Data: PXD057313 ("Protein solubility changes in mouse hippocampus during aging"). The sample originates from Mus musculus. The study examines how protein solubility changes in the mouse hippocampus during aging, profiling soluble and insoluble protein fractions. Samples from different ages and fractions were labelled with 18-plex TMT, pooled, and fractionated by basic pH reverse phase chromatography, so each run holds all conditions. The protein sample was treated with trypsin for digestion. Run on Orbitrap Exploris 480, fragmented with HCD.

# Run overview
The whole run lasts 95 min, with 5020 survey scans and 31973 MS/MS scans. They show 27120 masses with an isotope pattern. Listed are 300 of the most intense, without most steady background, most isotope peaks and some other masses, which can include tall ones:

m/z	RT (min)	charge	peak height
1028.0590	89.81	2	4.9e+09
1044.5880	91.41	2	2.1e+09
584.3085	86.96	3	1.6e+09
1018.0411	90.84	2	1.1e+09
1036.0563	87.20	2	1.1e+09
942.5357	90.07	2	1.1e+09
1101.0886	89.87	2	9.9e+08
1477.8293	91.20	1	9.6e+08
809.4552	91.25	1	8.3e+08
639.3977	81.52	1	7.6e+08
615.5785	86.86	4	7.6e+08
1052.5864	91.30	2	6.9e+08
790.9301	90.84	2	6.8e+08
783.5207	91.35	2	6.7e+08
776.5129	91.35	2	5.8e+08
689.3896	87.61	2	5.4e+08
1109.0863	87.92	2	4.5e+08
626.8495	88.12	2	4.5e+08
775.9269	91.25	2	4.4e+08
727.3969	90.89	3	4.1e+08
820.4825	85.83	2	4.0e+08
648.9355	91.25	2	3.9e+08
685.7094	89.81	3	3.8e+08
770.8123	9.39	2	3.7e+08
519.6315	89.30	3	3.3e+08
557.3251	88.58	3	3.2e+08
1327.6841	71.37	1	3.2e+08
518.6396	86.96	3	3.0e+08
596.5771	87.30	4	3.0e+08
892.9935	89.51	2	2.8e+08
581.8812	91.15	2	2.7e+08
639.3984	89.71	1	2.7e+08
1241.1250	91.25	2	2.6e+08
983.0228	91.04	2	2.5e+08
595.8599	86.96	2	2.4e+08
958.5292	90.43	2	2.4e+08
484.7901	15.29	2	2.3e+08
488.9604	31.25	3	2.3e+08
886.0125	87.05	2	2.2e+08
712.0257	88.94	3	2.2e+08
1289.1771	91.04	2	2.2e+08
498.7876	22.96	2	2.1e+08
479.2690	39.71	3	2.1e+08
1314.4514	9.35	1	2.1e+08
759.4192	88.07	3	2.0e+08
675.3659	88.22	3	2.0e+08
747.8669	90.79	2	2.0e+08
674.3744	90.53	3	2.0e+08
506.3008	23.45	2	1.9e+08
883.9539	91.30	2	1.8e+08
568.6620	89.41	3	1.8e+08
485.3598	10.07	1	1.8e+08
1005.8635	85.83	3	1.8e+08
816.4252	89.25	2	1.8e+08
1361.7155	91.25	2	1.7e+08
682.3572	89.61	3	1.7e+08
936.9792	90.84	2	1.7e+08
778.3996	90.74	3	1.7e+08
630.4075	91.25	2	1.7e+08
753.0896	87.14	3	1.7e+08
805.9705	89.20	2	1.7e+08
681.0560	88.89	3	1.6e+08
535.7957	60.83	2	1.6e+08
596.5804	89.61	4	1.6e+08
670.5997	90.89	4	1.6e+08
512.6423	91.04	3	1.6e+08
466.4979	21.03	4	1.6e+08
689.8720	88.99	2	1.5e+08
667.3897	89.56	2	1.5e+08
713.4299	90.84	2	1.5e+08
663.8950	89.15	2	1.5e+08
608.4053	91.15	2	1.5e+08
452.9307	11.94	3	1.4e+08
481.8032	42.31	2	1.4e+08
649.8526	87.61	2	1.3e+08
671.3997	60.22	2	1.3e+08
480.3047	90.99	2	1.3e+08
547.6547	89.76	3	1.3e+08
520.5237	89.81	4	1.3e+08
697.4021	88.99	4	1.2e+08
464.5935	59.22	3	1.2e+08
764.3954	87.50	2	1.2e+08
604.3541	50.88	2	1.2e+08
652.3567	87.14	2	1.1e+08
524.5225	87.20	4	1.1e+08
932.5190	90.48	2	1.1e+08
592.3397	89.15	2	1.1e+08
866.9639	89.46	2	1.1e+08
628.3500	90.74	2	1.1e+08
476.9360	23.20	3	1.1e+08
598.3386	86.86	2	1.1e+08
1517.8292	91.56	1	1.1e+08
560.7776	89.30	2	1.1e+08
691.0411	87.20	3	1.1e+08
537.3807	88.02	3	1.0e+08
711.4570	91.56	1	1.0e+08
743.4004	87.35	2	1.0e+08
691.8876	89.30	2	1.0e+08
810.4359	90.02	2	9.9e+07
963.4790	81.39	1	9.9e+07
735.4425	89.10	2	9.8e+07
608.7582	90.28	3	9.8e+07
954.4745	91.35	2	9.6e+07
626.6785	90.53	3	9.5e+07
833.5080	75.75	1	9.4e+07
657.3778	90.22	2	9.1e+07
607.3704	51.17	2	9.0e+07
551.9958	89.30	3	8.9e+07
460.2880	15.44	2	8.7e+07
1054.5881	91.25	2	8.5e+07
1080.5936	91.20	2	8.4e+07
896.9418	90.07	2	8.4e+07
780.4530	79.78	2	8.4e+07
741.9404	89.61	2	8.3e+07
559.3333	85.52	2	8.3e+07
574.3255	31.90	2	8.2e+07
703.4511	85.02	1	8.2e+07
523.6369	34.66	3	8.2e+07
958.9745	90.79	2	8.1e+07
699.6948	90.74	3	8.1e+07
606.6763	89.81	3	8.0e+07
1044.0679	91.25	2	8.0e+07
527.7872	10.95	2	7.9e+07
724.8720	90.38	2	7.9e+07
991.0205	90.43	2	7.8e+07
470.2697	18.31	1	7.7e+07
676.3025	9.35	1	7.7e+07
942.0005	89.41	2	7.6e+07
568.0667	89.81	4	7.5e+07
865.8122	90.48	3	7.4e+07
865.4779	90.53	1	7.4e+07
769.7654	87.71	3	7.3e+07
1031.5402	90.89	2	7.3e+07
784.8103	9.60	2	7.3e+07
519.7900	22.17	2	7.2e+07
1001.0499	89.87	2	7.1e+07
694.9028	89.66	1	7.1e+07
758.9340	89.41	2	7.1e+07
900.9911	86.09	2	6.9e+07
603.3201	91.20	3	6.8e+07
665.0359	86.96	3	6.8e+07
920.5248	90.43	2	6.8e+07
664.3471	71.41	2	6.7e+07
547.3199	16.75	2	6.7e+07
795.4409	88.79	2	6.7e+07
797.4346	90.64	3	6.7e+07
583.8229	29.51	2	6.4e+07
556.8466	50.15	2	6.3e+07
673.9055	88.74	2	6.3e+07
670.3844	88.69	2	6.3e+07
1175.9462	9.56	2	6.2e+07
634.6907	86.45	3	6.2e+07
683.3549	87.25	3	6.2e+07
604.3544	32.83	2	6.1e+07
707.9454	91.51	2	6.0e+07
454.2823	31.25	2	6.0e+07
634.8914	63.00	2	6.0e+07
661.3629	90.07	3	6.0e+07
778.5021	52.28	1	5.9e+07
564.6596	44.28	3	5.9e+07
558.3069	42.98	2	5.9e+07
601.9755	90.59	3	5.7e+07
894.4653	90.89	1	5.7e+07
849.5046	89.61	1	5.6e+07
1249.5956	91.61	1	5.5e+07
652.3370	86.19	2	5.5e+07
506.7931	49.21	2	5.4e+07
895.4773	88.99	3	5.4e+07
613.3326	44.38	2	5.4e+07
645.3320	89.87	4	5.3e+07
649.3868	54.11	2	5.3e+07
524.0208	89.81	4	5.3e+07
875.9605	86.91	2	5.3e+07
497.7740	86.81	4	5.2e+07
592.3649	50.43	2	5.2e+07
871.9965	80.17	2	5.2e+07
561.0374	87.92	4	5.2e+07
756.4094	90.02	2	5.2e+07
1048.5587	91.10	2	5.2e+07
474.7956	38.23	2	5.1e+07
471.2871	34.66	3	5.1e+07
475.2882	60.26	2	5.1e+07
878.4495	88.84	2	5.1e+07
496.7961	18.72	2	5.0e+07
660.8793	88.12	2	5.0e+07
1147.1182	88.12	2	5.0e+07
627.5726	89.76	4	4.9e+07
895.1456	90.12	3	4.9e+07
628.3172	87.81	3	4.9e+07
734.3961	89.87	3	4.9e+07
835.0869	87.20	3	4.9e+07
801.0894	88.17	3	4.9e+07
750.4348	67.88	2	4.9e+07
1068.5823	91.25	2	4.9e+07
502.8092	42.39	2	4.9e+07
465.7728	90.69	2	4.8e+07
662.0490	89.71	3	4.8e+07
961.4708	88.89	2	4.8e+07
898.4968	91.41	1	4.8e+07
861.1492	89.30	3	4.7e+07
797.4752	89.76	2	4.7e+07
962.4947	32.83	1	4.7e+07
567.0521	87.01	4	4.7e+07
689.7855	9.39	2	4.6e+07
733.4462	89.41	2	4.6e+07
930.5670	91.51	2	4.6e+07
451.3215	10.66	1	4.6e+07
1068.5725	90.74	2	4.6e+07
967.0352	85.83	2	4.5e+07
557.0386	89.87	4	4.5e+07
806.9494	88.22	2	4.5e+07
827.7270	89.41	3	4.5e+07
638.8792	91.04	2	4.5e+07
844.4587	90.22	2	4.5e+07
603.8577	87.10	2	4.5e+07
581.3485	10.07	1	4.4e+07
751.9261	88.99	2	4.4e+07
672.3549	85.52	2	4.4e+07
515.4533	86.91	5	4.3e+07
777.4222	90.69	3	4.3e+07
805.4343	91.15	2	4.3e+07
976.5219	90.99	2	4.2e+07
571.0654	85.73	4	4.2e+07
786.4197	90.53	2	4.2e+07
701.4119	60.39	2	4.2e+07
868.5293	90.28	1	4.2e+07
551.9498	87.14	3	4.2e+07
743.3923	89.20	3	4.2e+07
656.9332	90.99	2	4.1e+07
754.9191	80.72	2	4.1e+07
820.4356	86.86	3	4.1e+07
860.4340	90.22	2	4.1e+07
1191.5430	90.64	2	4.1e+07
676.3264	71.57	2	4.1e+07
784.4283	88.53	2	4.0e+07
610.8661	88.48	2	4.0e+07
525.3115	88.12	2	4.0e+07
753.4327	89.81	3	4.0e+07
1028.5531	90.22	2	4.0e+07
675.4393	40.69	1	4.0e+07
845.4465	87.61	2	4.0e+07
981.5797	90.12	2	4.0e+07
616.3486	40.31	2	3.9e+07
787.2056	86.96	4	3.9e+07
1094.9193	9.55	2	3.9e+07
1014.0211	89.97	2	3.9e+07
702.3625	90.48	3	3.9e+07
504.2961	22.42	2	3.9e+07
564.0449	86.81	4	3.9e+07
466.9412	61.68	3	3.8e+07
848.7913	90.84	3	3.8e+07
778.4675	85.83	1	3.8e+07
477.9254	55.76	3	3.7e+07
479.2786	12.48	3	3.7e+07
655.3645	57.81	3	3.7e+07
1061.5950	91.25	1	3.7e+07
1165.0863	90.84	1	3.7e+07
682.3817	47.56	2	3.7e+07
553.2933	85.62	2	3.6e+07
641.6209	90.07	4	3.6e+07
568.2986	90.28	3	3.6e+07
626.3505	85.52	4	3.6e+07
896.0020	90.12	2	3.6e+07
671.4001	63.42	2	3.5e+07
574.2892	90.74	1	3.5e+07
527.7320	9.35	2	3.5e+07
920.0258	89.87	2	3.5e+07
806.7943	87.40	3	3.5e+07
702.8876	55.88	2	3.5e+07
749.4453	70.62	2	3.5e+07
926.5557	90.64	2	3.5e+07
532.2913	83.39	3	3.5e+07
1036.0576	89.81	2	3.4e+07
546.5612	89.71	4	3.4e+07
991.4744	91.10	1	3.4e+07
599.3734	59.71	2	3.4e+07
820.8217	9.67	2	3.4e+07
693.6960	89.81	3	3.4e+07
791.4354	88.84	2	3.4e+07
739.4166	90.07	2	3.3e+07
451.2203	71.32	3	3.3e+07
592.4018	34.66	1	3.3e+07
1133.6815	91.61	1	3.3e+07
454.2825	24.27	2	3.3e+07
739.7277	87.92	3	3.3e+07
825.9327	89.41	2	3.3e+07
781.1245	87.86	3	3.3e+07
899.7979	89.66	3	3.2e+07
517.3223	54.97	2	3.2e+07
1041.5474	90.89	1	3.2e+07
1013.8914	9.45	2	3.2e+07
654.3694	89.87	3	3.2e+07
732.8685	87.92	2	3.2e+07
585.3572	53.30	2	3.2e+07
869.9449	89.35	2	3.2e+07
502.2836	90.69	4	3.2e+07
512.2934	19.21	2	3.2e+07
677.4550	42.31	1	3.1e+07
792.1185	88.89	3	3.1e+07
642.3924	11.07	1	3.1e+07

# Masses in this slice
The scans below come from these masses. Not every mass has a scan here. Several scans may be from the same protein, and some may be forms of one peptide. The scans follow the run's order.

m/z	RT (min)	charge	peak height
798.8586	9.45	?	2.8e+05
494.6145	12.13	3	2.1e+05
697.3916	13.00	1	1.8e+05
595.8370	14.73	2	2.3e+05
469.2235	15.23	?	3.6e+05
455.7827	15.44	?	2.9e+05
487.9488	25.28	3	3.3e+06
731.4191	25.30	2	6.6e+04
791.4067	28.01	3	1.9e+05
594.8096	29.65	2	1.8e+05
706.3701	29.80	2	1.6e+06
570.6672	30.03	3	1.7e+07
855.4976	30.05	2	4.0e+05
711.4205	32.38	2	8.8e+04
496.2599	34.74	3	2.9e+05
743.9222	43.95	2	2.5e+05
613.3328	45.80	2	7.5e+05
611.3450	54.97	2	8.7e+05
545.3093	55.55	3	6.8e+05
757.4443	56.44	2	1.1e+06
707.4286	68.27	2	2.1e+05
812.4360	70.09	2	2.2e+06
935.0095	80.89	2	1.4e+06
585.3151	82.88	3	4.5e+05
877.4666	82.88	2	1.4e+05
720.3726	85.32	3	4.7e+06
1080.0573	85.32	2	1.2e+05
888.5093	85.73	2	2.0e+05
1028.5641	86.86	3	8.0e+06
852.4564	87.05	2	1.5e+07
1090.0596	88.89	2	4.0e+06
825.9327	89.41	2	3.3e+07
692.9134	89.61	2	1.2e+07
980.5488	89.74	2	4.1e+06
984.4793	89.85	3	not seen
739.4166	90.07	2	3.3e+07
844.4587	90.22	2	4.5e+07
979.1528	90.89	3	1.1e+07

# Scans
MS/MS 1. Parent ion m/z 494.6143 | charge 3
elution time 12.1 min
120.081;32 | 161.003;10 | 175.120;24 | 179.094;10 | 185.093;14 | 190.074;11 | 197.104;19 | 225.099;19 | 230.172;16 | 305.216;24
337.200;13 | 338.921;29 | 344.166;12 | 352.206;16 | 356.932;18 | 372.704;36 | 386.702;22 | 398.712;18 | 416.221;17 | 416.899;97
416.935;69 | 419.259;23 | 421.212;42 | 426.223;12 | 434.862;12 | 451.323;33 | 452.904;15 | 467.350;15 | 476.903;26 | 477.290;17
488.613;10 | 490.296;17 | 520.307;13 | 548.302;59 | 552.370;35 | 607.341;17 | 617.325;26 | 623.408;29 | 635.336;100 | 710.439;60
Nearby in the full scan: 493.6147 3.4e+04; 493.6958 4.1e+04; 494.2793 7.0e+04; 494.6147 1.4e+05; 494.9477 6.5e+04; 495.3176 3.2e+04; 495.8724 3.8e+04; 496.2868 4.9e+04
ID: (tmtpro)-NESHSATK(tmtpro), 99%
Identified fragments:
197.104 internal-SH-CO
225.099 internal-SH
305.216 tag ion
386.702 b4++
419.259 b1
421.212 b5-H2O++
451.323 y1
488.613 p-H2O+++
520.307 a2
548.302 b2
552.370 y2
607.341 a3
617.325 b3-H2O
623.408 y3
635.336 b3
710.439 y4

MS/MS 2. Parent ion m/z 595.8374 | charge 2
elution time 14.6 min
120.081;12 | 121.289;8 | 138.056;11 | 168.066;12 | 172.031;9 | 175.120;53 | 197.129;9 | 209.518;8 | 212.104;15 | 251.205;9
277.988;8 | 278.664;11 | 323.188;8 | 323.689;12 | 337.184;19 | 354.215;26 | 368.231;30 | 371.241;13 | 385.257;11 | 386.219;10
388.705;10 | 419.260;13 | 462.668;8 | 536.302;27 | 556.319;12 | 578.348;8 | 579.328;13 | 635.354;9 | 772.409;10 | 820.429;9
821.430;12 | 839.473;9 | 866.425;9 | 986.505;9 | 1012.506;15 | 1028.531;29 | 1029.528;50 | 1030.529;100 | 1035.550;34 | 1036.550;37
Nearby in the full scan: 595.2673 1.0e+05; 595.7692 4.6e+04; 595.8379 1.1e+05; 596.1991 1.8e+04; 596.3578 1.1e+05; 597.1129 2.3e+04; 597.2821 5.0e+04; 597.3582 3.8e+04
ID: (tmtpro)-NHYTPVR, 90%
Identified fragments:
175.120 y1
354.215 y3-NH3
371.241 y3
419.260 b1
556.319 b2
635.354 y5
772.409 y6
820.429 b4

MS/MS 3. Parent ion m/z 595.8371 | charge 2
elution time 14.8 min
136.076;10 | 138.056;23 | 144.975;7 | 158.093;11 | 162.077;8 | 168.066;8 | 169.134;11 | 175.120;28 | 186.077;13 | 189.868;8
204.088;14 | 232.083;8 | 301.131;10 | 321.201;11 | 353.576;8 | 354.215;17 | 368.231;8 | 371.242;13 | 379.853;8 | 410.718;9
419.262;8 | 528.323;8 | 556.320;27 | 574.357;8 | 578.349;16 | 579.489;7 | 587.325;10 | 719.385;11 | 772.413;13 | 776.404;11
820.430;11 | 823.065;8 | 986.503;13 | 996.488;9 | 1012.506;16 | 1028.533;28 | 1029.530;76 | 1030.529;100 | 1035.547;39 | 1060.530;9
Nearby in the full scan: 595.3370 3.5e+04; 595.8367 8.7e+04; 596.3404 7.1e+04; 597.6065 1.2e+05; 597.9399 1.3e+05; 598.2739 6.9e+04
The same precursor as scan 2 and at about the same time. The peaks in common include scan 2's b1, b2, b4, y1, y3 and y6.
ID: (tmtpro)-NHYTPVR, 95%
Identified fragments:
136.076 immonium Y
158.093 y1-NH3
175.120 y1
354.215 y3-NH3
371.242 y3
410.718 b4++
419.262 b1
528.323 a2
556.320 b2
587.325 p-NH3++
719.385 b3
772.413 y6
820.430 b4

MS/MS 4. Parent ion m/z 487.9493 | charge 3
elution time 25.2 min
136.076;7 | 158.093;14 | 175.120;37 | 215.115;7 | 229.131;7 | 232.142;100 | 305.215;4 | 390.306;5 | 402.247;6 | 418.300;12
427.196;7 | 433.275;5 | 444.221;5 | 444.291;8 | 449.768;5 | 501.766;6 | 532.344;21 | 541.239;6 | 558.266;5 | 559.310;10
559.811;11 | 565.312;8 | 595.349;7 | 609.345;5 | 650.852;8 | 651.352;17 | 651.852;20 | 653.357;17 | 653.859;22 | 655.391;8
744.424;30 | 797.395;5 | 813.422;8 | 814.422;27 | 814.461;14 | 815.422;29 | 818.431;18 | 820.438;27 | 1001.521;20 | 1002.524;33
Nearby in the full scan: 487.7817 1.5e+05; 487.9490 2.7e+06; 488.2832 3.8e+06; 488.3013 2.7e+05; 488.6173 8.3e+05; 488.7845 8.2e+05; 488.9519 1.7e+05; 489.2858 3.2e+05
ID: (tmtpro)-RPGGPQYGVAR, 99%
Identified fragments:
136.076 immonium Y
158.093 y1-NH3
175.120 y1
229.131 y2-NH3
305.215 tag ion
402.247 y4
444.221 y9-NH3++
559.310 b8++
559.811 b8++ isotope
565.312 y5
655.391 b4-NH3
1001.521 y10

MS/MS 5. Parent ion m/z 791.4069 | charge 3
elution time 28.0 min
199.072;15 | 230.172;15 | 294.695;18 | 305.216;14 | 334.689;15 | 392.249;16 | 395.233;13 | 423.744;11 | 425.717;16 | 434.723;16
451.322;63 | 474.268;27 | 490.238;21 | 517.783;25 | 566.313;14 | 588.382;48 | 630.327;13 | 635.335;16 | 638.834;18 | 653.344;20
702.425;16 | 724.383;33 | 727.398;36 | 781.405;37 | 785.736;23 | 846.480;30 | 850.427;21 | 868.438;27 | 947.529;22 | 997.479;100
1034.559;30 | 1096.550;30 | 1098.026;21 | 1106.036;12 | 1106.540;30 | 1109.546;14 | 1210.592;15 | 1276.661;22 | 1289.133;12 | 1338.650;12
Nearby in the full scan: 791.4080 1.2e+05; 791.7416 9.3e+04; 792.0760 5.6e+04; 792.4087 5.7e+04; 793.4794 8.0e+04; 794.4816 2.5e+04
ID: (tmtpro)-SSSSAGSEVGGQSTGSNHK(tmtpro), 99%
Identified fragments:
294.695 y2++
305.216 tag ion
392.249 b1
395.233 y4++
423.744 y5++
451.322 y1
474.268 y6++
517.783 y7++
566.313 b3
588.382 y2
630.327 y10-NH3++
635.335 b4-H2O
638.834 y10++
653.344 b4
702.425 y3
724.383 b5
781.405 b6
785.736 p-NH3+++
846.480 y5
850.427 b7-H2O
868.438 b7
947.529 y6
997.479 b8
1034.559 y7
1096.550 b9
1210.592 b11
1276.661 y10
1338.650 b12

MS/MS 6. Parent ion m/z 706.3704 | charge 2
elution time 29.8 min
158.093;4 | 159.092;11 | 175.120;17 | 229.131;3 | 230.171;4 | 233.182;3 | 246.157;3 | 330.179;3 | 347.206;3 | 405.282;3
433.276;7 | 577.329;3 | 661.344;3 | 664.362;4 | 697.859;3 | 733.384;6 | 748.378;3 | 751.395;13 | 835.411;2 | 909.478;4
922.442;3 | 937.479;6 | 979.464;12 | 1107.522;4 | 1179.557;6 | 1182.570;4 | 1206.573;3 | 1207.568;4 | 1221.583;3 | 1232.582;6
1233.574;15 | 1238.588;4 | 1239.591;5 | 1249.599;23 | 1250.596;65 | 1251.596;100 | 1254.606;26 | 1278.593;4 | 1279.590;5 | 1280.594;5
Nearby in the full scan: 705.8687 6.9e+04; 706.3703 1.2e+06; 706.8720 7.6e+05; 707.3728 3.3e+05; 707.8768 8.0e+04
ID: (tmtpro)-QGSSSWQTAR, 99%
Identified fragments:
158.093 y1-NH3
159.092 immonium W
175.120 y1
229.131 y2-NH3
246.157 y2
330.179 y3-NH3
347.206 y3
405.282 a1
433.276 b1
577.329 b3
661.344 y5
664.362 b4
697.859 p-NH3++
733.384 b5-H2O
748.378 y6
751.395 b5
835.411 y7
909.478 a6
922.442 y8
937.479 b6
979.464 y9

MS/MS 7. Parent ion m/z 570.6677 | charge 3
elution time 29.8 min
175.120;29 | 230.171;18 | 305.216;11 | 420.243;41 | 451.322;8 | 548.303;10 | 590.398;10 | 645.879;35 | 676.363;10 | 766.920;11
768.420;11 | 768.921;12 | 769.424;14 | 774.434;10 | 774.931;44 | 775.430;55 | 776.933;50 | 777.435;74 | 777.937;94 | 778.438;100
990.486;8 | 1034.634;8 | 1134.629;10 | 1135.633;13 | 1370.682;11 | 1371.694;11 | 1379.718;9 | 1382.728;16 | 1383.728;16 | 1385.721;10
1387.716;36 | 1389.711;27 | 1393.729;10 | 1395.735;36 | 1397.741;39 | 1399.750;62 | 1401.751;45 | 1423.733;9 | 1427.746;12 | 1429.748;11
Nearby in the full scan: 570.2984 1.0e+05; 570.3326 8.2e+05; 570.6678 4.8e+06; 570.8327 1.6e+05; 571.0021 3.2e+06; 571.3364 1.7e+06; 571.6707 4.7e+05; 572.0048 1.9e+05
ID: (tmtpro)-DQQGQELK(tmtpro)R, 90%
Identified fragments:
175.120 y1
305.216 tag ion
420.243 b1
548.303 b2
590.398 y2-NH3
645.879 y8++
676.363 b3
990.486 b6
1034.634 y6

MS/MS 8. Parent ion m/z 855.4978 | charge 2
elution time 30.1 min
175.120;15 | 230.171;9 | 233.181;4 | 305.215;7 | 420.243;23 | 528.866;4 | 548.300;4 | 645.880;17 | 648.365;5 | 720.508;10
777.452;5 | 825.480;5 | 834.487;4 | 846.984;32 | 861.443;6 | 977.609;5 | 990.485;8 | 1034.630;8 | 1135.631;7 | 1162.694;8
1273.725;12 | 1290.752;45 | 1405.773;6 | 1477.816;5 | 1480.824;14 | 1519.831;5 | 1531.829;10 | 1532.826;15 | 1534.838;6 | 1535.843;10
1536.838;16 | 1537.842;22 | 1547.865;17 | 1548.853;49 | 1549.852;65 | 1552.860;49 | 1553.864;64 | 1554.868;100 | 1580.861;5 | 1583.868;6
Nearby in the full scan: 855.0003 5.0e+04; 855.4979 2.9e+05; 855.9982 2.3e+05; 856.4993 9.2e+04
The same neutral mass as scan 7, at another charge and at about the same time. Shared peaks include that scan's b1, b2, b6, y1, y6 and y8++.
ID: (tmtpro)-DQQGQELK(tmtpro)R, 99%
Identified fragments:
175.120 y1
305.215 tag ion
420.243 b1
548.300 b2
645.880 y8++
648.365 a3
720.508 y3
846.984 p-NH3++
861.443 b5
977.609 y5
990.485 b6
1034.630 y6
1162.694 y7
1273.725 y8-NH3
1290.752 y8

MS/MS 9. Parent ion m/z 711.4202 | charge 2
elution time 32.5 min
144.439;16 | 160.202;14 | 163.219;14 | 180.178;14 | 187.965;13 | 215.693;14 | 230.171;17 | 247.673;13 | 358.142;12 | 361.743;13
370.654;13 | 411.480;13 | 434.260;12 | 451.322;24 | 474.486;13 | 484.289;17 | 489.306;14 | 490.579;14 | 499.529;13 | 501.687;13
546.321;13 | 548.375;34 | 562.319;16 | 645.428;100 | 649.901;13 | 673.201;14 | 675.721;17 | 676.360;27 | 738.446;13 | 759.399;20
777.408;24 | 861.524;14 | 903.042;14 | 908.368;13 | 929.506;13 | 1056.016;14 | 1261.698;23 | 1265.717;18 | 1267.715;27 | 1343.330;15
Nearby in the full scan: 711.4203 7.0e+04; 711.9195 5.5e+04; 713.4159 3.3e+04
ID: (tmtpro)-EQNTPPK(tmtpro), 99%
Identified fragments:
434.260 b1
451.322 y1
548.375 y2
562.319 b2
645.428 y3
676.360 b3
759.399 b4-H2O
777.408 b4

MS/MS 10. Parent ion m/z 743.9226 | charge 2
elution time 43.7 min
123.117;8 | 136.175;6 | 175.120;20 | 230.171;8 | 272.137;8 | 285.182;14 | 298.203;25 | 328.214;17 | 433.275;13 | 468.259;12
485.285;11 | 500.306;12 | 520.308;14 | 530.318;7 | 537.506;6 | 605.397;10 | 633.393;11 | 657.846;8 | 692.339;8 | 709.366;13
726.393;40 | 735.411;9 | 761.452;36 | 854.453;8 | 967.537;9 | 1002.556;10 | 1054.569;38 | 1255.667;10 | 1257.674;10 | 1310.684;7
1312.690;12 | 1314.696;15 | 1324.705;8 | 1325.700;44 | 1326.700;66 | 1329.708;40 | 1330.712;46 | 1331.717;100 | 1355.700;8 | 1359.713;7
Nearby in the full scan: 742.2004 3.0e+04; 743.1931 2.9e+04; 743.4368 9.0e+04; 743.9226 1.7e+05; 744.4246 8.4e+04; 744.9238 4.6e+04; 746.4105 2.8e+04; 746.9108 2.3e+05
ID: (tmtpro)-QSIQPGSPVNR, 99%
Identified fragments:
175.120 y1
272.137 y2-NH3
433.275 b1
468.259 y4-NH3
485.285 y4
520.308 b2
605.397 a3
633.393 b3
709.366 y7-NH3
726.393 y7
735.411 p-NH3++
761.452 b4
854.453 y8
967.537 y9
1002.556 b7
1054.569 y10

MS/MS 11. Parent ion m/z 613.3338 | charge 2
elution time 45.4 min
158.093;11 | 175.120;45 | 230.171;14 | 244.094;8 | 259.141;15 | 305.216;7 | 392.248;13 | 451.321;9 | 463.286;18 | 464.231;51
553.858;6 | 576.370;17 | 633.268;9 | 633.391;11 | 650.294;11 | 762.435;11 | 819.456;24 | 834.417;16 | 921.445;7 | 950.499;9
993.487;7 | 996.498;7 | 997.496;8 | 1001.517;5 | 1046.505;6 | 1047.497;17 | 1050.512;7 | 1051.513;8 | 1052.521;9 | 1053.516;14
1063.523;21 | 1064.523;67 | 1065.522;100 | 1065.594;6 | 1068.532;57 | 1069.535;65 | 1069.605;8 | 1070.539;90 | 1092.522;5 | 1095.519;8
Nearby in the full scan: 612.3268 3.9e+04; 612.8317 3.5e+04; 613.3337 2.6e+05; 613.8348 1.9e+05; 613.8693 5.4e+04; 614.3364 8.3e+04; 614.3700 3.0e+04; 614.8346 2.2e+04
ID: (tmtpro)-SAIGEGMTR, 99%
Identified fragments:
158.093 y1-NH3
175.120 y1
244.094 internal-GEG
259.141 y2-NH3
305.216 tag ion
392.248 b1
463.286 b2
464.231 y4
576.370 b3
633.268 y6-NH3
633.391 b4
650.294 y6
762.435 b5
819.456 b6
834.417 y8
950.499 b7

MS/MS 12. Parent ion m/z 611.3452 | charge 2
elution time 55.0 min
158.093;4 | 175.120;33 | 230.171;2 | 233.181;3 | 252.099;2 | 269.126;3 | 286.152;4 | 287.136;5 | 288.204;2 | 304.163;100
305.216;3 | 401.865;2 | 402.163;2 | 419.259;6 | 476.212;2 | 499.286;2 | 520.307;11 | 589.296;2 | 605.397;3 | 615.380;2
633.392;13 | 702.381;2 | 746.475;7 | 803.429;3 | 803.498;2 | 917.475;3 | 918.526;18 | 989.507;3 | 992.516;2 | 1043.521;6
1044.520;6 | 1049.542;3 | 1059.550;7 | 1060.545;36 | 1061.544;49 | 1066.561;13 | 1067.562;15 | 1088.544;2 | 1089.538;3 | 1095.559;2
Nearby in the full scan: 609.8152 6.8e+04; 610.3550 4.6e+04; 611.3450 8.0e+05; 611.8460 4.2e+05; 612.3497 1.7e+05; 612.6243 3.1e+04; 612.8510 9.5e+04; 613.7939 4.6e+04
ID: (tmtpro)-NTLLGDER, 99%
Identified fragments:
158.093 y1-NH3
175.120 y1
286.152 y2-H2O
287.136 y2-NH3
304.163 y2
305.216 tag ion
402.163 y3-NH3
419.259 b1
476.212 y4
520.307 b2
589.296 y5
605.397 a3
615.380 b3-H2O
633.392 b3
702.381 y6
746.475 b4
803.429 y7
803.498 b5
918.526 b6

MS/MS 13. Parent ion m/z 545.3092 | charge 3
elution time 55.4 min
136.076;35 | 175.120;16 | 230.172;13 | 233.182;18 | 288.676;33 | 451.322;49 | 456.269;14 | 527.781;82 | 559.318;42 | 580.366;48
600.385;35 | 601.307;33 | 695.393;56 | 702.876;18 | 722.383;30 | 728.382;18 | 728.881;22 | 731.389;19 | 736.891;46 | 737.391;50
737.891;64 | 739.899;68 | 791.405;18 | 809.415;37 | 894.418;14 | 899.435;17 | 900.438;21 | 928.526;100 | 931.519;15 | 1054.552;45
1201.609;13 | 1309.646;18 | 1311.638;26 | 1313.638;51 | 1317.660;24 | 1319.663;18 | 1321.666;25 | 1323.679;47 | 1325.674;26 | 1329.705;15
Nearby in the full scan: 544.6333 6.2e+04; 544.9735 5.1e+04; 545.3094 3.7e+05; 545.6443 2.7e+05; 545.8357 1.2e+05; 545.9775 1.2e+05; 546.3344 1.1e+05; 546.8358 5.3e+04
ID: (tmtpro)-RDYSIDEK(tmtpro), 99%
Identified fragments:
136.076 immonium Y
288.676 b2++
451.322 y1
527.781 b6++
559.318 b2-NH3
580.366 y2
695.393 y3
722.383 b3-NH3
809.415 b4-NH3
1054.552 b6

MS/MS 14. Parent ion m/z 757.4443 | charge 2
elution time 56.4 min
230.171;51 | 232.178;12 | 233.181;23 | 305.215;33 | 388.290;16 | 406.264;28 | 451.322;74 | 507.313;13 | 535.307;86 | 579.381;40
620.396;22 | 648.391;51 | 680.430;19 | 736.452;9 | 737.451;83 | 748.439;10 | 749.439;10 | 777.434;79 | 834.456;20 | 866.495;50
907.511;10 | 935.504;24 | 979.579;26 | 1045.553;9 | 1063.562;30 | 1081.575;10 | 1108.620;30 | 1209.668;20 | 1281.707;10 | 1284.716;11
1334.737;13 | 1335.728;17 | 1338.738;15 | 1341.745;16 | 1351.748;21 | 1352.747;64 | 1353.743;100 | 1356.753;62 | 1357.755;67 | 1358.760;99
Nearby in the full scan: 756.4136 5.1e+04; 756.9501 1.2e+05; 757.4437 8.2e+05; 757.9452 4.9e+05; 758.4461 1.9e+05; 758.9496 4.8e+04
ID: (tmtpro)-TEIEGTQK(tmtpro), 99%
Identified fragments:
305.215 tag ion
406.264 b1
451.322 y1
507.313 a2
535.307 b2
579.381 y2
620.396 a3
648.391 b3
680.430 y3
737.451 y4
748.439 p-H2O++
749.439 a4
777.434 b4
834.456 b5
866.495 y5
907.511 a6
935.504 b6
979.579 y6
1045.553 b7-H2O
1063.562 b7
1108.620 y7

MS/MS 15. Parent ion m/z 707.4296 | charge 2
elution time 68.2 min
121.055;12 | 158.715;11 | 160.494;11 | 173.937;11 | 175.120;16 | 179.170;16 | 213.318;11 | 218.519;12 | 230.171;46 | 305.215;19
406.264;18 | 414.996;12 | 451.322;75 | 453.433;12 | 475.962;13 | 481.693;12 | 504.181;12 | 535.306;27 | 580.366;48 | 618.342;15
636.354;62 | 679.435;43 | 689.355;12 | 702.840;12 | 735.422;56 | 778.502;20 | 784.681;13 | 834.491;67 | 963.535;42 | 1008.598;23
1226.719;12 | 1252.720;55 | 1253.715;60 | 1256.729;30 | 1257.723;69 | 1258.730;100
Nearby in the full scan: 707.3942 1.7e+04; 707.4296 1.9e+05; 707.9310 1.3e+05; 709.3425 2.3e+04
ID: (tmtpro)-TETVVEK(tmtpro), 99%
Identified fragments:
305.215 tag ion
406.264 b1
451.322 y1
535.306 b2
580.366 y2
618.342 b3-H2O
636.354 b3
679.435 y3
735.422 b4
778.502 y4
834.491 b5
963.535 b6
1008.598 y6

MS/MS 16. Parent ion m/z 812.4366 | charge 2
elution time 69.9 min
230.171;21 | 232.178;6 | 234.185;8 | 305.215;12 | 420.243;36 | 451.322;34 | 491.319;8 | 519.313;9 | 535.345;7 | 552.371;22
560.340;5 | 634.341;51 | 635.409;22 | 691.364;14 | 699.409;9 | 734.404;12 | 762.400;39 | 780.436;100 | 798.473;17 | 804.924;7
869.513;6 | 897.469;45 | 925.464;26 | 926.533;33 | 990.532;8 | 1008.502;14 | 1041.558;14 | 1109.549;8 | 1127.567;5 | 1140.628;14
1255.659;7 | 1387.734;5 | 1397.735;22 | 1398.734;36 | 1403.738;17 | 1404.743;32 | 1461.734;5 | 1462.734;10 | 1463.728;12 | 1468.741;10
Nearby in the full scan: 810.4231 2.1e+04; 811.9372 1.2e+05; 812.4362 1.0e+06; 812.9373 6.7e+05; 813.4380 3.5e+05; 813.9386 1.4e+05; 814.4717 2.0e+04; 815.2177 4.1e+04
ID: (tmtpro)-DVDGAYM(ox)TK(tmtpro), 99%
Identified fragments:
305.215 tag ion
420.243 b1
451.322 y1
491.319 a2
519.313 b2
535.345 y2-NH3
552.371 y2
634.341 b3
635.409 y3-CH4SO
691.364 b4
699.409 y3
734.404 a5
762.400 b5
780.436 p-CH4SO++
798.473 y4-CH4SO
869.513 y5-CH4SO
897.469 a6
925.464 b6
926.533 y6-CH4SO
990.532 y6
1008.502 b7-CH4SO
1041.558 y7-CH4SO
1109.549 b8-CH4SO
1140.628 y8-CH4SO

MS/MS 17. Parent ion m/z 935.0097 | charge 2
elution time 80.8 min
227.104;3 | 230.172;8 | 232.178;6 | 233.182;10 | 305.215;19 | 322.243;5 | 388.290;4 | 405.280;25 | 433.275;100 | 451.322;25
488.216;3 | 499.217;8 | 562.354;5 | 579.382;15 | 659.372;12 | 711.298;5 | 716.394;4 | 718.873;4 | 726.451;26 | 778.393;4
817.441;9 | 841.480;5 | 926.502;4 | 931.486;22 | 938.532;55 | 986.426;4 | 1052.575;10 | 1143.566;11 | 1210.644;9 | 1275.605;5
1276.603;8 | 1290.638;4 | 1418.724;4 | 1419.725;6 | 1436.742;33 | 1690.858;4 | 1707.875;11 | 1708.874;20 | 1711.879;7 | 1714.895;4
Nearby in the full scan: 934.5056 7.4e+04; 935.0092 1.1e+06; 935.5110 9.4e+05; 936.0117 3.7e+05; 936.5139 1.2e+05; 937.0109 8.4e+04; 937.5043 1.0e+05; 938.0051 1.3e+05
ID: (tmtpro)-QPEGTNPDFQK(tmtpro), 99%
Identified fragments:
227.104 internal-PE
305.215 tag ion
405.280 a1
433.275 b1
451.322 y1
488.216 internal-PDFQ
499.217 internal-PEGTN
562.354 y2-NH3
579.382 y2
659.372 b3
716.394 b4
718.873 y10++
726.451 y3
817.441 b5
841.480 y4
926.502 p-NH3++
931.486 b6
938.532 y5
1052.575 y6
1143.566 b8
1210.644 y8
1290.638 b9
1418.724 y10-H2O
1419.725 y10-NH3
1436.742 y10

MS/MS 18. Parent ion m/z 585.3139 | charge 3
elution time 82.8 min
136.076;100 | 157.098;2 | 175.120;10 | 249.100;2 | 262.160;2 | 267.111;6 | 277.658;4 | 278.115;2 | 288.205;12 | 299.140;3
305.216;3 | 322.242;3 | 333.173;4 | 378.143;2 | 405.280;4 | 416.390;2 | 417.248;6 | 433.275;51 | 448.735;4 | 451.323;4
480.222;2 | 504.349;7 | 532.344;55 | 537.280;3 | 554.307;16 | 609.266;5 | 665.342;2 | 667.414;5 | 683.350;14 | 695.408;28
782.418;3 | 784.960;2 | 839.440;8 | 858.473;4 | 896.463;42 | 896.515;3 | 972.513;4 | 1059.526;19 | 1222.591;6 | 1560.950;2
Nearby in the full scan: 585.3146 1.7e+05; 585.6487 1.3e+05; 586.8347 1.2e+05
ID: (tmtpro)-QVYYGGVEHEIR, 99%
Identified fragments:
136.076 immonium Y
157.098 internal-GV
175.120 y1
249.100 internal-EH-H2O
267.111 internal-EH
277.658 y4++
278.115 internal-YGG
288.205 y2
305.216 tag ion
333.173 y5-H2O++
405.280 a1
417.248 y3
433.275 b1
448.735 y8++
504.349 a2
532.344 b2
537.280 y4-NH3
554.307 y4
665.342 y5-H2O
667.414 a3
683.350 y5
695.408 b3
782.418 y6
839.440 y7
858.473 b4
896.463 y8
972.513 b6
1059.526 y9
1222.591 y10

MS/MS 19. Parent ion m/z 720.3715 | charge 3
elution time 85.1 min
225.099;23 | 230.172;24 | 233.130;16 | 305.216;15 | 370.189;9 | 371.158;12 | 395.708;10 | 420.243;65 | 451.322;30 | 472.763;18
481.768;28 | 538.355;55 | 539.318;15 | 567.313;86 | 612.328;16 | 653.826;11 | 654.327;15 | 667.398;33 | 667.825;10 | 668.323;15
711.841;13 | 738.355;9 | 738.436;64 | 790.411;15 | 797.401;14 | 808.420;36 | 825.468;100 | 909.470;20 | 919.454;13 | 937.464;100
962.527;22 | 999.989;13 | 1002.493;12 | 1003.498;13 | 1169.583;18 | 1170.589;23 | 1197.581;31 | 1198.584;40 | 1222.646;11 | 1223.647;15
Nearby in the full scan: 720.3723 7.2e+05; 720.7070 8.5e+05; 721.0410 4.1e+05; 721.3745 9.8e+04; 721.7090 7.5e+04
ID: (tmtpro)-DFPGSEPYHSAESK(tmtpro), 99%
Identified fragments:
225.099 internal-HS
305.216 tag ion
371.158 internal-PGSE
420.243 b1
451.322 y1
472.763 y6-H2O++
481.768 y6++
538.355 y2
539.318 a2
567.313 b2
667.398 y3
667.825 b9++
668.323 b9++ isotope
738.436 y4
790.411 b5-H2O
808.420 b5
825.468 y5
909.470 a6
919.454 b6-H2O
937.464 b6
962.527 y6
1169.583 a8
1170.589 a8 isotope
1197.581 b8
1198.584 b8 isotope
1222.646 y8
1223.647 y8 isotope

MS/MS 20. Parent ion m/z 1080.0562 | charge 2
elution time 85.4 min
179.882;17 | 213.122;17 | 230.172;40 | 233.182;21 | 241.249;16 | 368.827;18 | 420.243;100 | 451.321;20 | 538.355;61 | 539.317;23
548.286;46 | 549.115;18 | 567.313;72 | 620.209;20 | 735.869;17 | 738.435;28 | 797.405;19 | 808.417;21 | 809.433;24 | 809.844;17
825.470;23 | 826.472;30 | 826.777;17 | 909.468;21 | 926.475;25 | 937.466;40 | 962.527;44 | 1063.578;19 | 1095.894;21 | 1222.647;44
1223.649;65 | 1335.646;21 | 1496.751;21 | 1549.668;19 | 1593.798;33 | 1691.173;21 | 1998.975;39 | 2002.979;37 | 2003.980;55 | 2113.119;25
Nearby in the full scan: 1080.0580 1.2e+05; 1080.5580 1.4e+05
Same neutral mass as scan 19, in a different charge state and at about the same time. Recurring here: scan 19's b5, b6, y1, y2, y4, y5, y6 and y8.
ID: (tmtpro)-DFPGSEPYHSAESK(tmtpro), 99%
Identified fragments:
420.243 b1
451.321 y1
538.355 y2
539.317 a2
567.313 b2
738.435 y4
808.417 b5
825.470 y5
909.468 a6
937.466 b6
962.527 y6
1222.647 y8
1223.649 y8 isotope

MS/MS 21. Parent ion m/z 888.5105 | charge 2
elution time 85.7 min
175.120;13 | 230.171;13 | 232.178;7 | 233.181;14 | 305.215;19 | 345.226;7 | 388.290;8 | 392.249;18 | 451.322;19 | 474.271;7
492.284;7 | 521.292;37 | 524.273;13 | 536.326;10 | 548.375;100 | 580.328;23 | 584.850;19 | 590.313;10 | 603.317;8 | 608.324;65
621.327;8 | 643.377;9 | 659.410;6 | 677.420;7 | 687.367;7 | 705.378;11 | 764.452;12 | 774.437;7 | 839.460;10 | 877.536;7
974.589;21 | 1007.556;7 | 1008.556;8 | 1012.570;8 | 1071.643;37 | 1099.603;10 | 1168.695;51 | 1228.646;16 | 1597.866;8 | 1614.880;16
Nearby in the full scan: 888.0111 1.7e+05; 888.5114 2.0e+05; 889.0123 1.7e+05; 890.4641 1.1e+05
ID: (tmtpro)-SESPPPLSEPK(tmtpro), 99%
Identified fragments:
305.215 tag ion
392.249 b1
451.322 y1
492.284 internal-PPPLS
521.292 b2
524.273 internal-PPLSE
536.326 y7++
548.375 y2
580.328 a3
584.850 y8++
590.313 b3-H2O
608.324 b3
621.327 internal-PPPLSE
659.410 y3-H2O
677.420 y3
687.367 b4-H2O
705.378 b4
764.452 y4
877.536 y5
974.589 y6
1012.570 b7
1071.643 y7
1099.603 b8
1168.695 y8
1228.646 b9

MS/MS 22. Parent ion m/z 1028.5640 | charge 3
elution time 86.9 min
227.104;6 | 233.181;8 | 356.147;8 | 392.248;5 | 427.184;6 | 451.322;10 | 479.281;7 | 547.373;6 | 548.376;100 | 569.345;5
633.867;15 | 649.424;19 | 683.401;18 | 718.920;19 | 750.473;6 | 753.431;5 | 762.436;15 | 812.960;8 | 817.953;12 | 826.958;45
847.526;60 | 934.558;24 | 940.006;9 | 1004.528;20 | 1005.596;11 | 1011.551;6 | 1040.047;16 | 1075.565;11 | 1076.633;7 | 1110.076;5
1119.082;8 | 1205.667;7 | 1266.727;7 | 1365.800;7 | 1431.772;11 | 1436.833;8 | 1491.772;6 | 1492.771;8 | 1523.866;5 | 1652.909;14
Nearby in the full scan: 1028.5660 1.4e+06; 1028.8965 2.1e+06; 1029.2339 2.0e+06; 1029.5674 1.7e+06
ID: (tmtpro)-SSPK(tmtpro)EEVASEPEEAASPTTPK(tmtpro), 99%
Identified fragments:
227.104 internal-EP
356.147 internal-EPE
392.248 b1
427.184 internal-PEEA
451.322 y1
479.281 b2
548.376 y2
569.345 b5++
633.867 b6++
649.424 y3
683.401 b7++
718.920 b8++
750.473 y4
753.431 b9-H2O++
762.436 b9++
817.953 b10-H2O++
826.958 b10++
847.526 y5
934.558 y6
940.006 b12++
1004.528 b13++
1005.596 y7
1040.047 b14++
1075.565 b15++
1076.633 y8
1110.076 b16-H2O++
1119.082 b16++
1205.667 y9
1266.727 b6
1365.800 b7
1431.772 y11
1436.833 b8
1523.866 b9
1652.909 b10

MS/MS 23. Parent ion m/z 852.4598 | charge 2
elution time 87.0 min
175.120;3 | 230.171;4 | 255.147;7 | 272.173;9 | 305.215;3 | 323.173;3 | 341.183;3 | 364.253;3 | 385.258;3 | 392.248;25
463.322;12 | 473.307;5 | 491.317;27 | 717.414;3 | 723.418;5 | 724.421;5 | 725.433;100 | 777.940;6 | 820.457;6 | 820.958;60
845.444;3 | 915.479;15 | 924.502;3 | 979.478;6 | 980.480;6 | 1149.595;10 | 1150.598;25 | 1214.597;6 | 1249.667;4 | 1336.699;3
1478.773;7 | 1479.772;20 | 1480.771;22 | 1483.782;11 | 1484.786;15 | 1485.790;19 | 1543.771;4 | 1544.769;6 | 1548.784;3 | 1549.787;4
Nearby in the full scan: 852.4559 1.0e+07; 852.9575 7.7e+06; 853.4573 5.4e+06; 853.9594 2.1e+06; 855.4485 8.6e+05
ID: (tmtpro)-SVPEM(ox)DPAATIPR, 99%
Identified fragments:
175.120 y1
255.147 y2-NH3
272.173 y2
305.215 tag ion
341.183 internal-PAAT
364.253 a1
385.258 y3
392.248 b1
463.322 a2
473.307 b2-H2O
491.317 b2
717.414 b4
725.433 y7
820.457 p-CH4SO++
915.479 b6-CH4SO
979.478 b6
980.480 b6 isotope
1149.595 y11-CH4SO

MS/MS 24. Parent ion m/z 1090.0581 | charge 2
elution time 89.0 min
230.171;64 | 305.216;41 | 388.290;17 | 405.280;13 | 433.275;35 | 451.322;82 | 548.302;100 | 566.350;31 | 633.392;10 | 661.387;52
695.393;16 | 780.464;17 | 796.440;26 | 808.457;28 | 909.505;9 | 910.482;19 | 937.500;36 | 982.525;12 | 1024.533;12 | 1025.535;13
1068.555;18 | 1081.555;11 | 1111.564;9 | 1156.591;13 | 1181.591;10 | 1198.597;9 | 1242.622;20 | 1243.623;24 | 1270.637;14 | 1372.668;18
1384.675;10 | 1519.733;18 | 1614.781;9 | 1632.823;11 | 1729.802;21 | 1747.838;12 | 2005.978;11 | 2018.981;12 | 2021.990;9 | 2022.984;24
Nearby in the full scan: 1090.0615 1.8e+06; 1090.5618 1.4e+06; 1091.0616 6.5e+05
ID: (tmtpro)-QDLFESSSANTEDK(tmtpro), 99%
Identified fragments:
305.216 tag ion
405.280 a1
433.275 b1
451.322 y1
548.302 b2
566.350 y2
633.392 a3
661.387 b3
695.393 y3
780.464 a4
796.440 y4
808.457 b4
909.505 a5
910.482 y5
937.500 b5
1024.533 b6
1025.535 b6 isotope
1068.555 y7
1081.555 p-NH3++
1111.564 b7
1198.597 b8
1242.622 y9
1243.623 y9 isotope
1614.781 y12-NH3

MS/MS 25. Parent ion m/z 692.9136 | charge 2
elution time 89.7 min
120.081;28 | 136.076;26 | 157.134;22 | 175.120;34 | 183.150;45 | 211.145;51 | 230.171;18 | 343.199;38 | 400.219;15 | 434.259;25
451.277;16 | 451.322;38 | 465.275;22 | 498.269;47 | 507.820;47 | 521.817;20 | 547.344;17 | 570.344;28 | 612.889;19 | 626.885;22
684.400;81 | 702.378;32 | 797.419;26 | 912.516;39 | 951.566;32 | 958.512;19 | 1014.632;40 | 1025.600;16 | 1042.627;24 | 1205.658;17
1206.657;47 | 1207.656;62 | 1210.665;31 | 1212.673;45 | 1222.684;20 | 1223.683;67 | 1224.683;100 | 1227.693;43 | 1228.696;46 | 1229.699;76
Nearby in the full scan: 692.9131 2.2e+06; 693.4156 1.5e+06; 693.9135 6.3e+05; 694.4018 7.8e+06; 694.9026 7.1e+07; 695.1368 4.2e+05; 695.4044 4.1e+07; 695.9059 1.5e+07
ID: (tmtpro)-EERPLIPLN, 98%
Identified fragments:
343.199 y3
400.219 b4-NH3++
434.259 b1
465.275 b5++
521.817 b6++
570.344 b7++
626.885 b8++
684.400 p-NH3++
702.378 b3-NH3
912.516 b5-NH3
951.566 y8
1014.632 a6
1025.600 b6-NH3
1042.627 b6

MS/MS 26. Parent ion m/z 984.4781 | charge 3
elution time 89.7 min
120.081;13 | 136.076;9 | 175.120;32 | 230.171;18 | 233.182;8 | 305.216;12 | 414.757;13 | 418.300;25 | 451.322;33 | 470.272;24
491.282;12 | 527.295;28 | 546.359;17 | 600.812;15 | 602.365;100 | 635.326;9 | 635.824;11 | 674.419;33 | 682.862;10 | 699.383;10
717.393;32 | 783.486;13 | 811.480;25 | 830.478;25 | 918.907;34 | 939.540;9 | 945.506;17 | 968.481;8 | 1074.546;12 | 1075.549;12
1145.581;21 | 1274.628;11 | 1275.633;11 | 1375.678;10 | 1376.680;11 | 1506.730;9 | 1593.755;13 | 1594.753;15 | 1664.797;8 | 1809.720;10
ID: (tmtpro)-LQQHQNM(ox)SASMTEAEDLDGGSLLR, 99%
Identified fragments:
175.120 y1
305.216 tag ion
418.300 b1
470.272 b5++
527.295 b6++
546.359 b2
600.812 b7++
602.365 y6
635.326 b8-H2O++
635.824 b8-H2O++ isotope
674.419 b3
699.383 y7-H2O
717.393 y7
783.486 a4
811.480 b4
830.478 y8
939.540 b5
945.506 y9
1074.546 y10
1075.549 y10 isotope
1145.581 y11
1274.628 y12
1275.633 y12 isotope
1375.678 y13
1376.680 y13 isotope
1506.730 y14
1593.755 y15
1594.753 y15 isotope
1664.797 y16

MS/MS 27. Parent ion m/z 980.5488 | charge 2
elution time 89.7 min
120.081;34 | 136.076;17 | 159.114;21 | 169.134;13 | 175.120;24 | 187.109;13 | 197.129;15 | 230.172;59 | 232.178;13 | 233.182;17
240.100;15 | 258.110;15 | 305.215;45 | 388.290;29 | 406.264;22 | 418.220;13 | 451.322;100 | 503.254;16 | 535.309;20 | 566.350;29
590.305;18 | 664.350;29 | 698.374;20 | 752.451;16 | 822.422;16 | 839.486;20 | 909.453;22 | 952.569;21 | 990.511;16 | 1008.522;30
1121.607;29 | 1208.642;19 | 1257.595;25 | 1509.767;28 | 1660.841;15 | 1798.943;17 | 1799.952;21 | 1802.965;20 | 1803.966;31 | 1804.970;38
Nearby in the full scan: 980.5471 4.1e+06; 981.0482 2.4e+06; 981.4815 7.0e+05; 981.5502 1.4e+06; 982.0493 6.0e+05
ID: (tmtpro)-TEEGTSVLSSVDK(tmtpro), 99%
Identified fragments:
159.114 internal-SV-CO
187.109 internal-SV
305.215 tag ion
406.264 b1
451.322 y1
535.309 b2
566.350 y2
664.350 b3
752.451 y4
822.422 b5
839.486 y5
909.453 b6
952.569 y6
990.511 b7-H2O
1008.522 b7
1121.607 b8
1208.642 b9
1509.767 b12

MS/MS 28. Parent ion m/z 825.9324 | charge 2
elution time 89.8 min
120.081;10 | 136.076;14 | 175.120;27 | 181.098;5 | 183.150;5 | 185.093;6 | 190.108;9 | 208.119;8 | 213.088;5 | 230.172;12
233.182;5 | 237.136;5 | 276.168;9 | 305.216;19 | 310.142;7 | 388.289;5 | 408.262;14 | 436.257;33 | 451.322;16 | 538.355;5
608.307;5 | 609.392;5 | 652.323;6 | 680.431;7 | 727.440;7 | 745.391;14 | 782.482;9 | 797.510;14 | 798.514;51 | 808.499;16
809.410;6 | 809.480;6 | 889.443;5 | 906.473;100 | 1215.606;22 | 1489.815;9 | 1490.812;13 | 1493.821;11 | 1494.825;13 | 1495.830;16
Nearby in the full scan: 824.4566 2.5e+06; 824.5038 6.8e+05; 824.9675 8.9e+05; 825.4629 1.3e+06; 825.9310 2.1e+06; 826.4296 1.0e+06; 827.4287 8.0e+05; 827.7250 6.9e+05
ID: (tmtpro)-MPPDPYLQETR, 99%
Identified fragments:
136.076 immonium Y
175.120 y1
185.093 internal-PD-CO
213.088 internal-PD
276.168 y2
305.216 tag ion
310.142 internal-PPD
408.262 a1
436.257 b1
608.307 y10++
745.391 b4
889.443 y7-NH3
906.473 y7
1215.606 y10

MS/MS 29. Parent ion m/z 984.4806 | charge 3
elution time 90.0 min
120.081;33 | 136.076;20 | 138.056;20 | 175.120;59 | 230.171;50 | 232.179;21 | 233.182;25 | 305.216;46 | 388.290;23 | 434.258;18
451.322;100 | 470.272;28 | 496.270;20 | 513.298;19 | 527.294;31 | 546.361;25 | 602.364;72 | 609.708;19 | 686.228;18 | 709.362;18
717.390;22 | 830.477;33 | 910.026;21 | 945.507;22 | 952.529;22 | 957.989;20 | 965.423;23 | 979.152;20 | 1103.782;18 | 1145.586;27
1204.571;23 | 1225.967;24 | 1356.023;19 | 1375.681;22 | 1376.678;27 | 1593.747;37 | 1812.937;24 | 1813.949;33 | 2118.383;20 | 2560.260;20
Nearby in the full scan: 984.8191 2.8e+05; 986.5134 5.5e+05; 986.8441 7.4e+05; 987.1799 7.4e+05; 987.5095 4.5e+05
Same precursor as scan 26 and at about the same time. The peaks in common include scan 26's y1, y6, y7, y8, y9, y11, y13 and y15.
ID: (tmtpro)-LQQHQNM(ox)SASMTEAEDLDGGSLLR, 75% / (tmtpro)-LQQHQNMSASM(ox)TEAEDLDGGSLLR, 10%
Same sequence; the site is what is uncertain.
Identified fragments (first sequence):
175.120 y1
305.216 tag ion
470.272 b5++
527.294 b6++
546.361 b2
602.364 y6
717.390 y7
830.477 y8
945.507 y9
1145.586 y11
1375.681 y13
1376.678 y13 isotope
1593.747 y15

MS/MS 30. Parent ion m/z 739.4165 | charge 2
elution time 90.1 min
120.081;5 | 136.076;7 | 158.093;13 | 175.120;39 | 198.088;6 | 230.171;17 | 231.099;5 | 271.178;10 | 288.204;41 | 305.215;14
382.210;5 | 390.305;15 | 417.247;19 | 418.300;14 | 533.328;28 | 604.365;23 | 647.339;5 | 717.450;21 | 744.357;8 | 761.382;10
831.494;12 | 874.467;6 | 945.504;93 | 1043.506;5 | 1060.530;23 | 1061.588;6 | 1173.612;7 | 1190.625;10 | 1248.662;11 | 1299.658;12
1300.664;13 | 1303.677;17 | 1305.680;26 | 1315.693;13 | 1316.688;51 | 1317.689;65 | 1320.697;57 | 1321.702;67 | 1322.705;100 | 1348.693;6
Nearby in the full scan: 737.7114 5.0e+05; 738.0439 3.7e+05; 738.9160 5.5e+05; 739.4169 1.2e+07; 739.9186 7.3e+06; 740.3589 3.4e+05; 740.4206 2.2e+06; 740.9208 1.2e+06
ID: (tmtpro)-IDALNTEELR, 99%
Identified fragments:
158.093 y1-NH3
175.120 y1
231.099 internal-TE
271.178 y2-NH3
288.204 y2
305.215 tag ion
390.305 a1
417.247 y3
418.300 b1
533.328 b2
604.365 b3
647.339 y5
717.450 b4
744.357 y6-NH3
761.382 y6
831.494 b5
874.467 y7
945.504 y8
1043.506 y9-NH3
1060.530 y9
1061.588 b7
1190.625 b8

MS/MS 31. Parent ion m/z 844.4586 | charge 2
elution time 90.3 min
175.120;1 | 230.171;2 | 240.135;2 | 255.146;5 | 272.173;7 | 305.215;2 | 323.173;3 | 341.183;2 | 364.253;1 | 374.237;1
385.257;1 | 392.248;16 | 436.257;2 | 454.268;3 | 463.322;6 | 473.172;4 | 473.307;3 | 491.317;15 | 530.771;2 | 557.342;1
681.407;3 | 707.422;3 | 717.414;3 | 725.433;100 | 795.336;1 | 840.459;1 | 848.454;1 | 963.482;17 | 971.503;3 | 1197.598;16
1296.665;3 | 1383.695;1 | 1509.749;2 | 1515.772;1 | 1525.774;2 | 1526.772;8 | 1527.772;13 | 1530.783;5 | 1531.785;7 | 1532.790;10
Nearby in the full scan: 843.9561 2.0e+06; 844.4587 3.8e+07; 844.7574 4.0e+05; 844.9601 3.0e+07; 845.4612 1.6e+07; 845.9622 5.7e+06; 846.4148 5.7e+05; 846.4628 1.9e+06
Relative to scan 23, this peptide measures about 16.00 Da lighter. The peaks in common include scan 23's b1, b2, b4, y1, y2, y3 and y7. Shifted by that mass: scan 23's b6 to 963.482.
ID: (tmtpro)-SVPEMDPAATIPR, 99%
Identified fragments:
175.120 y1
240.135 internal-PAA
255.146 y2-NH3
272.173 y2
305.215 tag ion
341.183 internal-PAAT
364.253 a1
385.257 y3
392.248 b1
454.268 internal-PAATI
463.322 a2
473.172 internal-PEMD
473.307 b2-H2O
491.317 b2
557.342 y5
707.422 y7-H2O
717.414 b4
725.433 y7
840.459 y8
848.454 b5
963.482 b6
971.503 y9
1197.598 y11
1296.665 y12

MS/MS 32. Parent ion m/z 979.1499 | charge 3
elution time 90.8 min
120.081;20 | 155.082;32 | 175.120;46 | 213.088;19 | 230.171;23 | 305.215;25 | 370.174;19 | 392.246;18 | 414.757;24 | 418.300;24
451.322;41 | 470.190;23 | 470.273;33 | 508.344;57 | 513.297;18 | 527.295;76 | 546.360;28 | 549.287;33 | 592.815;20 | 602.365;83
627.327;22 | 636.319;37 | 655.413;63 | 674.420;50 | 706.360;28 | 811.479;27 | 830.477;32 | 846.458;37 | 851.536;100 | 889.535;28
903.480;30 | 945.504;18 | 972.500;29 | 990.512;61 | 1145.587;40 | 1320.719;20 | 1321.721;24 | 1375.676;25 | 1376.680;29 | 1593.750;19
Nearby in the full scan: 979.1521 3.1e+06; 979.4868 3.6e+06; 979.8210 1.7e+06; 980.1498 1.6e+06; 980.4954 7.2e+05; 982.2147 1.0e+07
Against scan 26, this peptide measures about 15.98 Da lighter. Recurring here: that scan's b6++, y1, y6, y8, y9, y11, y13 and y15. Moved by the same mass, divided by the ion's charge: scan 26's b7++ to 592.815.
ID: (tmtpro)-LQQHQNMSASMTEAEDLDGGSLLR, 99%
Identified fragments:
175.120 y1
305.215 tag ion
418.300 b1
470.273 b5++
527.295 b6++
546.360 b2
592.815 b7++
602.365 y6
627.327 b8-H2O++
674.420 b3
706.360 b10-H2O++
811.479 b4
830.477 y8
945.504 y9
1145.587 y11
1375.676 y13
1376.680 y13 isotope
1593.750 y15

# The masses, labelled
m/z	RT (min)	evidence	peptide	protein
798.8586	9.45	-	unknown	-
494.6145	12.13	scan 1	(tmtpro)-NESHSATK(tmtpro)	Akap6
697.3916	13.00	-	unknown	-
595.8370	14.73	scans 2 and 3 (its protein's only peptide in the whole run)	(tmtpro)-NHYTPVR	Shisa6 (rests on one peptide)
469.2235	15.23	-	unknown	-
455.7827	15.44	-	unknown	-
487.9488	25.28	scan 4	(tmtpro)-RPGGPQYGVAR	Ptk2b
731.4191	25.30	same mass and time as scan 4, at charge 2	(tmtpro)-RPGGPQYGVAR	Ptk2b
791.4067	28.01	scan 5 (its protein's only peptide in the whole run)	(tmtpro)-SSSSAGSEVGGQSTGSNHK(tmtpro)	Tnrc6b (rests on one peptide)
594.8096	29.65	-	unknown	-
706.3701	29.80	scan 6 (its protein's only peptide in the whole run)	(tmtpro)-QGSSSWQTAR	Cntn2 (rests on one peptide)
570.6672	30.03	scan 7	(tmtpro)-DQQGQELK(tmtpro)R	Oxr1
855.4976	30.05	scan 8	(tmtpro)-DQQGQELK(tmtpro)R	Oxr1
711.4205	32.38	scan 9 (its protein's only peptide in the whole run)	(tmtpro)-EQNTPPK(tmtpro)	Larp4b (rests on one peptide)
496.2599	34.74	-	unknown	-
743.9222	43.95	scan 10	(tmtpro)-QSIQPGSPVNR	Plxnb1
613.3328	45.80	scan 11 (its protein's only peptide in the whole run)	(tmtpro)-SAIGEGMTR	Atp6v1b1 (or a close relative) (rests on one peptide)
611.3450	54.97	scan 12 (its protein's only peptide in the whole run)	(tmtpro)-NTLLGDER	Jakmip2 (rests on one peptide)
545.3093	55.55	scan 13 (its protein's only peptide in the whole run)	(tmtpro)-RDYSIDEK(tmtpro)	Cbarp (rests on one peptide)
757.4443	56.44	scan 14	(tmtpro)-TEIEGTQK(tmtpro)	Ptk2b
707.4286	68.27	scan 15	(tmtpro)-TETVVEK(tmtpro)	Plxnb1
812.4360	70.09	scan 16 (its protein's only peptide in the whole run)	(tmtpro)-DVDGAYM(ox)TK(tmtpro)	KRT1 of Homo sapiens (or a close relative), a contaminant (rests on one peptide)
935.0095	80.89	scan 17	(tmtpro)-QPEGTNPDFQK(tmtpro)	Gprin3
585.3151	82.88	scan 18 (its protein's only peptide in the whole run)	(tmtpro)-QVYYGGVEHEIR	Sgsm2 (rests on one peptide)
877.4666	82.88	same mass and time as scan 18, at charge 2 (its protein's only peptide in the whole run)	(tmtpro)-QVYYGGVEHEIR	Sgsm2 (rests on one peptide)
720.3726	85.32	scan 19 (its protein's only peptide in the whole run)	(tmtpro)-DFPGSEPYHSAESK(tmtpro)	Septin4 (rests on one peptide)
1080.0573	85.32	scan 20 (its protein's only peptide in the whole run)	(tmtpro)-DFPGSEPYHSAESK(tmtpro)	Septin4 (rests on one peptide)
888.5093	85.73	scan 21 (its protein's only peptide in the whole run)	(tmtpro)-SESPPPLSEPK(tmtpro)	Brd3 (rests on one peptide)
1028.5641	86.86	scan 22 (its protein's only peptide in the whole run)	(tmtpro)-SSPK(tmtpro)EEVASEPEEAASPTTPK(tmtpro)	Nop56 (rests on one peptide)
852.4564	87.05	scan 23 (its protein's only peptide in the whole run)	(tmtpro)-SVPEM(ox)DPAATIPR	Tom1l2 (rests on one peptide)
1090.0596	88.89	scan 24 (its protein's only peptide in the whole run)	(tmtpro)-QDLFESSSANTEDK(tmtpro)	Ppp6r3 (rests on one peptide)
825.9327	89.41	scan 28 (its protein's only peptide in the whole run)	(tmtpro)-MPPDPYLQETR	Prrt1 (rests on one peptide)
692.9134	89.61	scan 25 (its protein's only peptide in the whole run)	(tmtpro)-EERPLIPLN	Fam171b (rests on one peptide)
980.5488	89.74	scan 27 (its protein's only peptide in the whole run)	(tmtpro)-TEEGTSVLSSVDK(tmtpro)	Ica1 (rests on one peptide)
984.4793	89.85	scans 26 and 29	(tmtpro)-LQQHQNM(ox)SASMTEAEDLDGGSLLR	Exoc1
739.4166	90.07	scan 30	(tmtpro)-IDALNTEELR	Oxr1
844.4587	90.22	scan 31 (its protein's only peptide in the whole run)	(tmtpro)-SVPEMDPAATIPR	Tom1l2 (rests on one peptide)
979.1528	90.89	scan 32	(tmtpro)-LQQHQNMSASMTEAEDLDGGSLLR	Exoc1

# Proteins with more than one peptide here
- Scans 4 and 14: 2 peptides of Protein-tyrosine kinase 2-beta (Ptk2b, Q9QVP9). These scans cover residues 412-422 and 937-944 of its 1009 residues.
- Scans 7, 8 and 30: 2 peptides of Oxidation resistance protein 1 (Oxr1, Q4KMM3). These scans cover residues 478-486 and 656-665 of its 866 residues.
- Scans 10 and 15: 2 peptides of Plexin-B1 (Plxnb1, Q8CJH3). These scans cover residues 445-455 and 1663-1669 of its 2119 residues.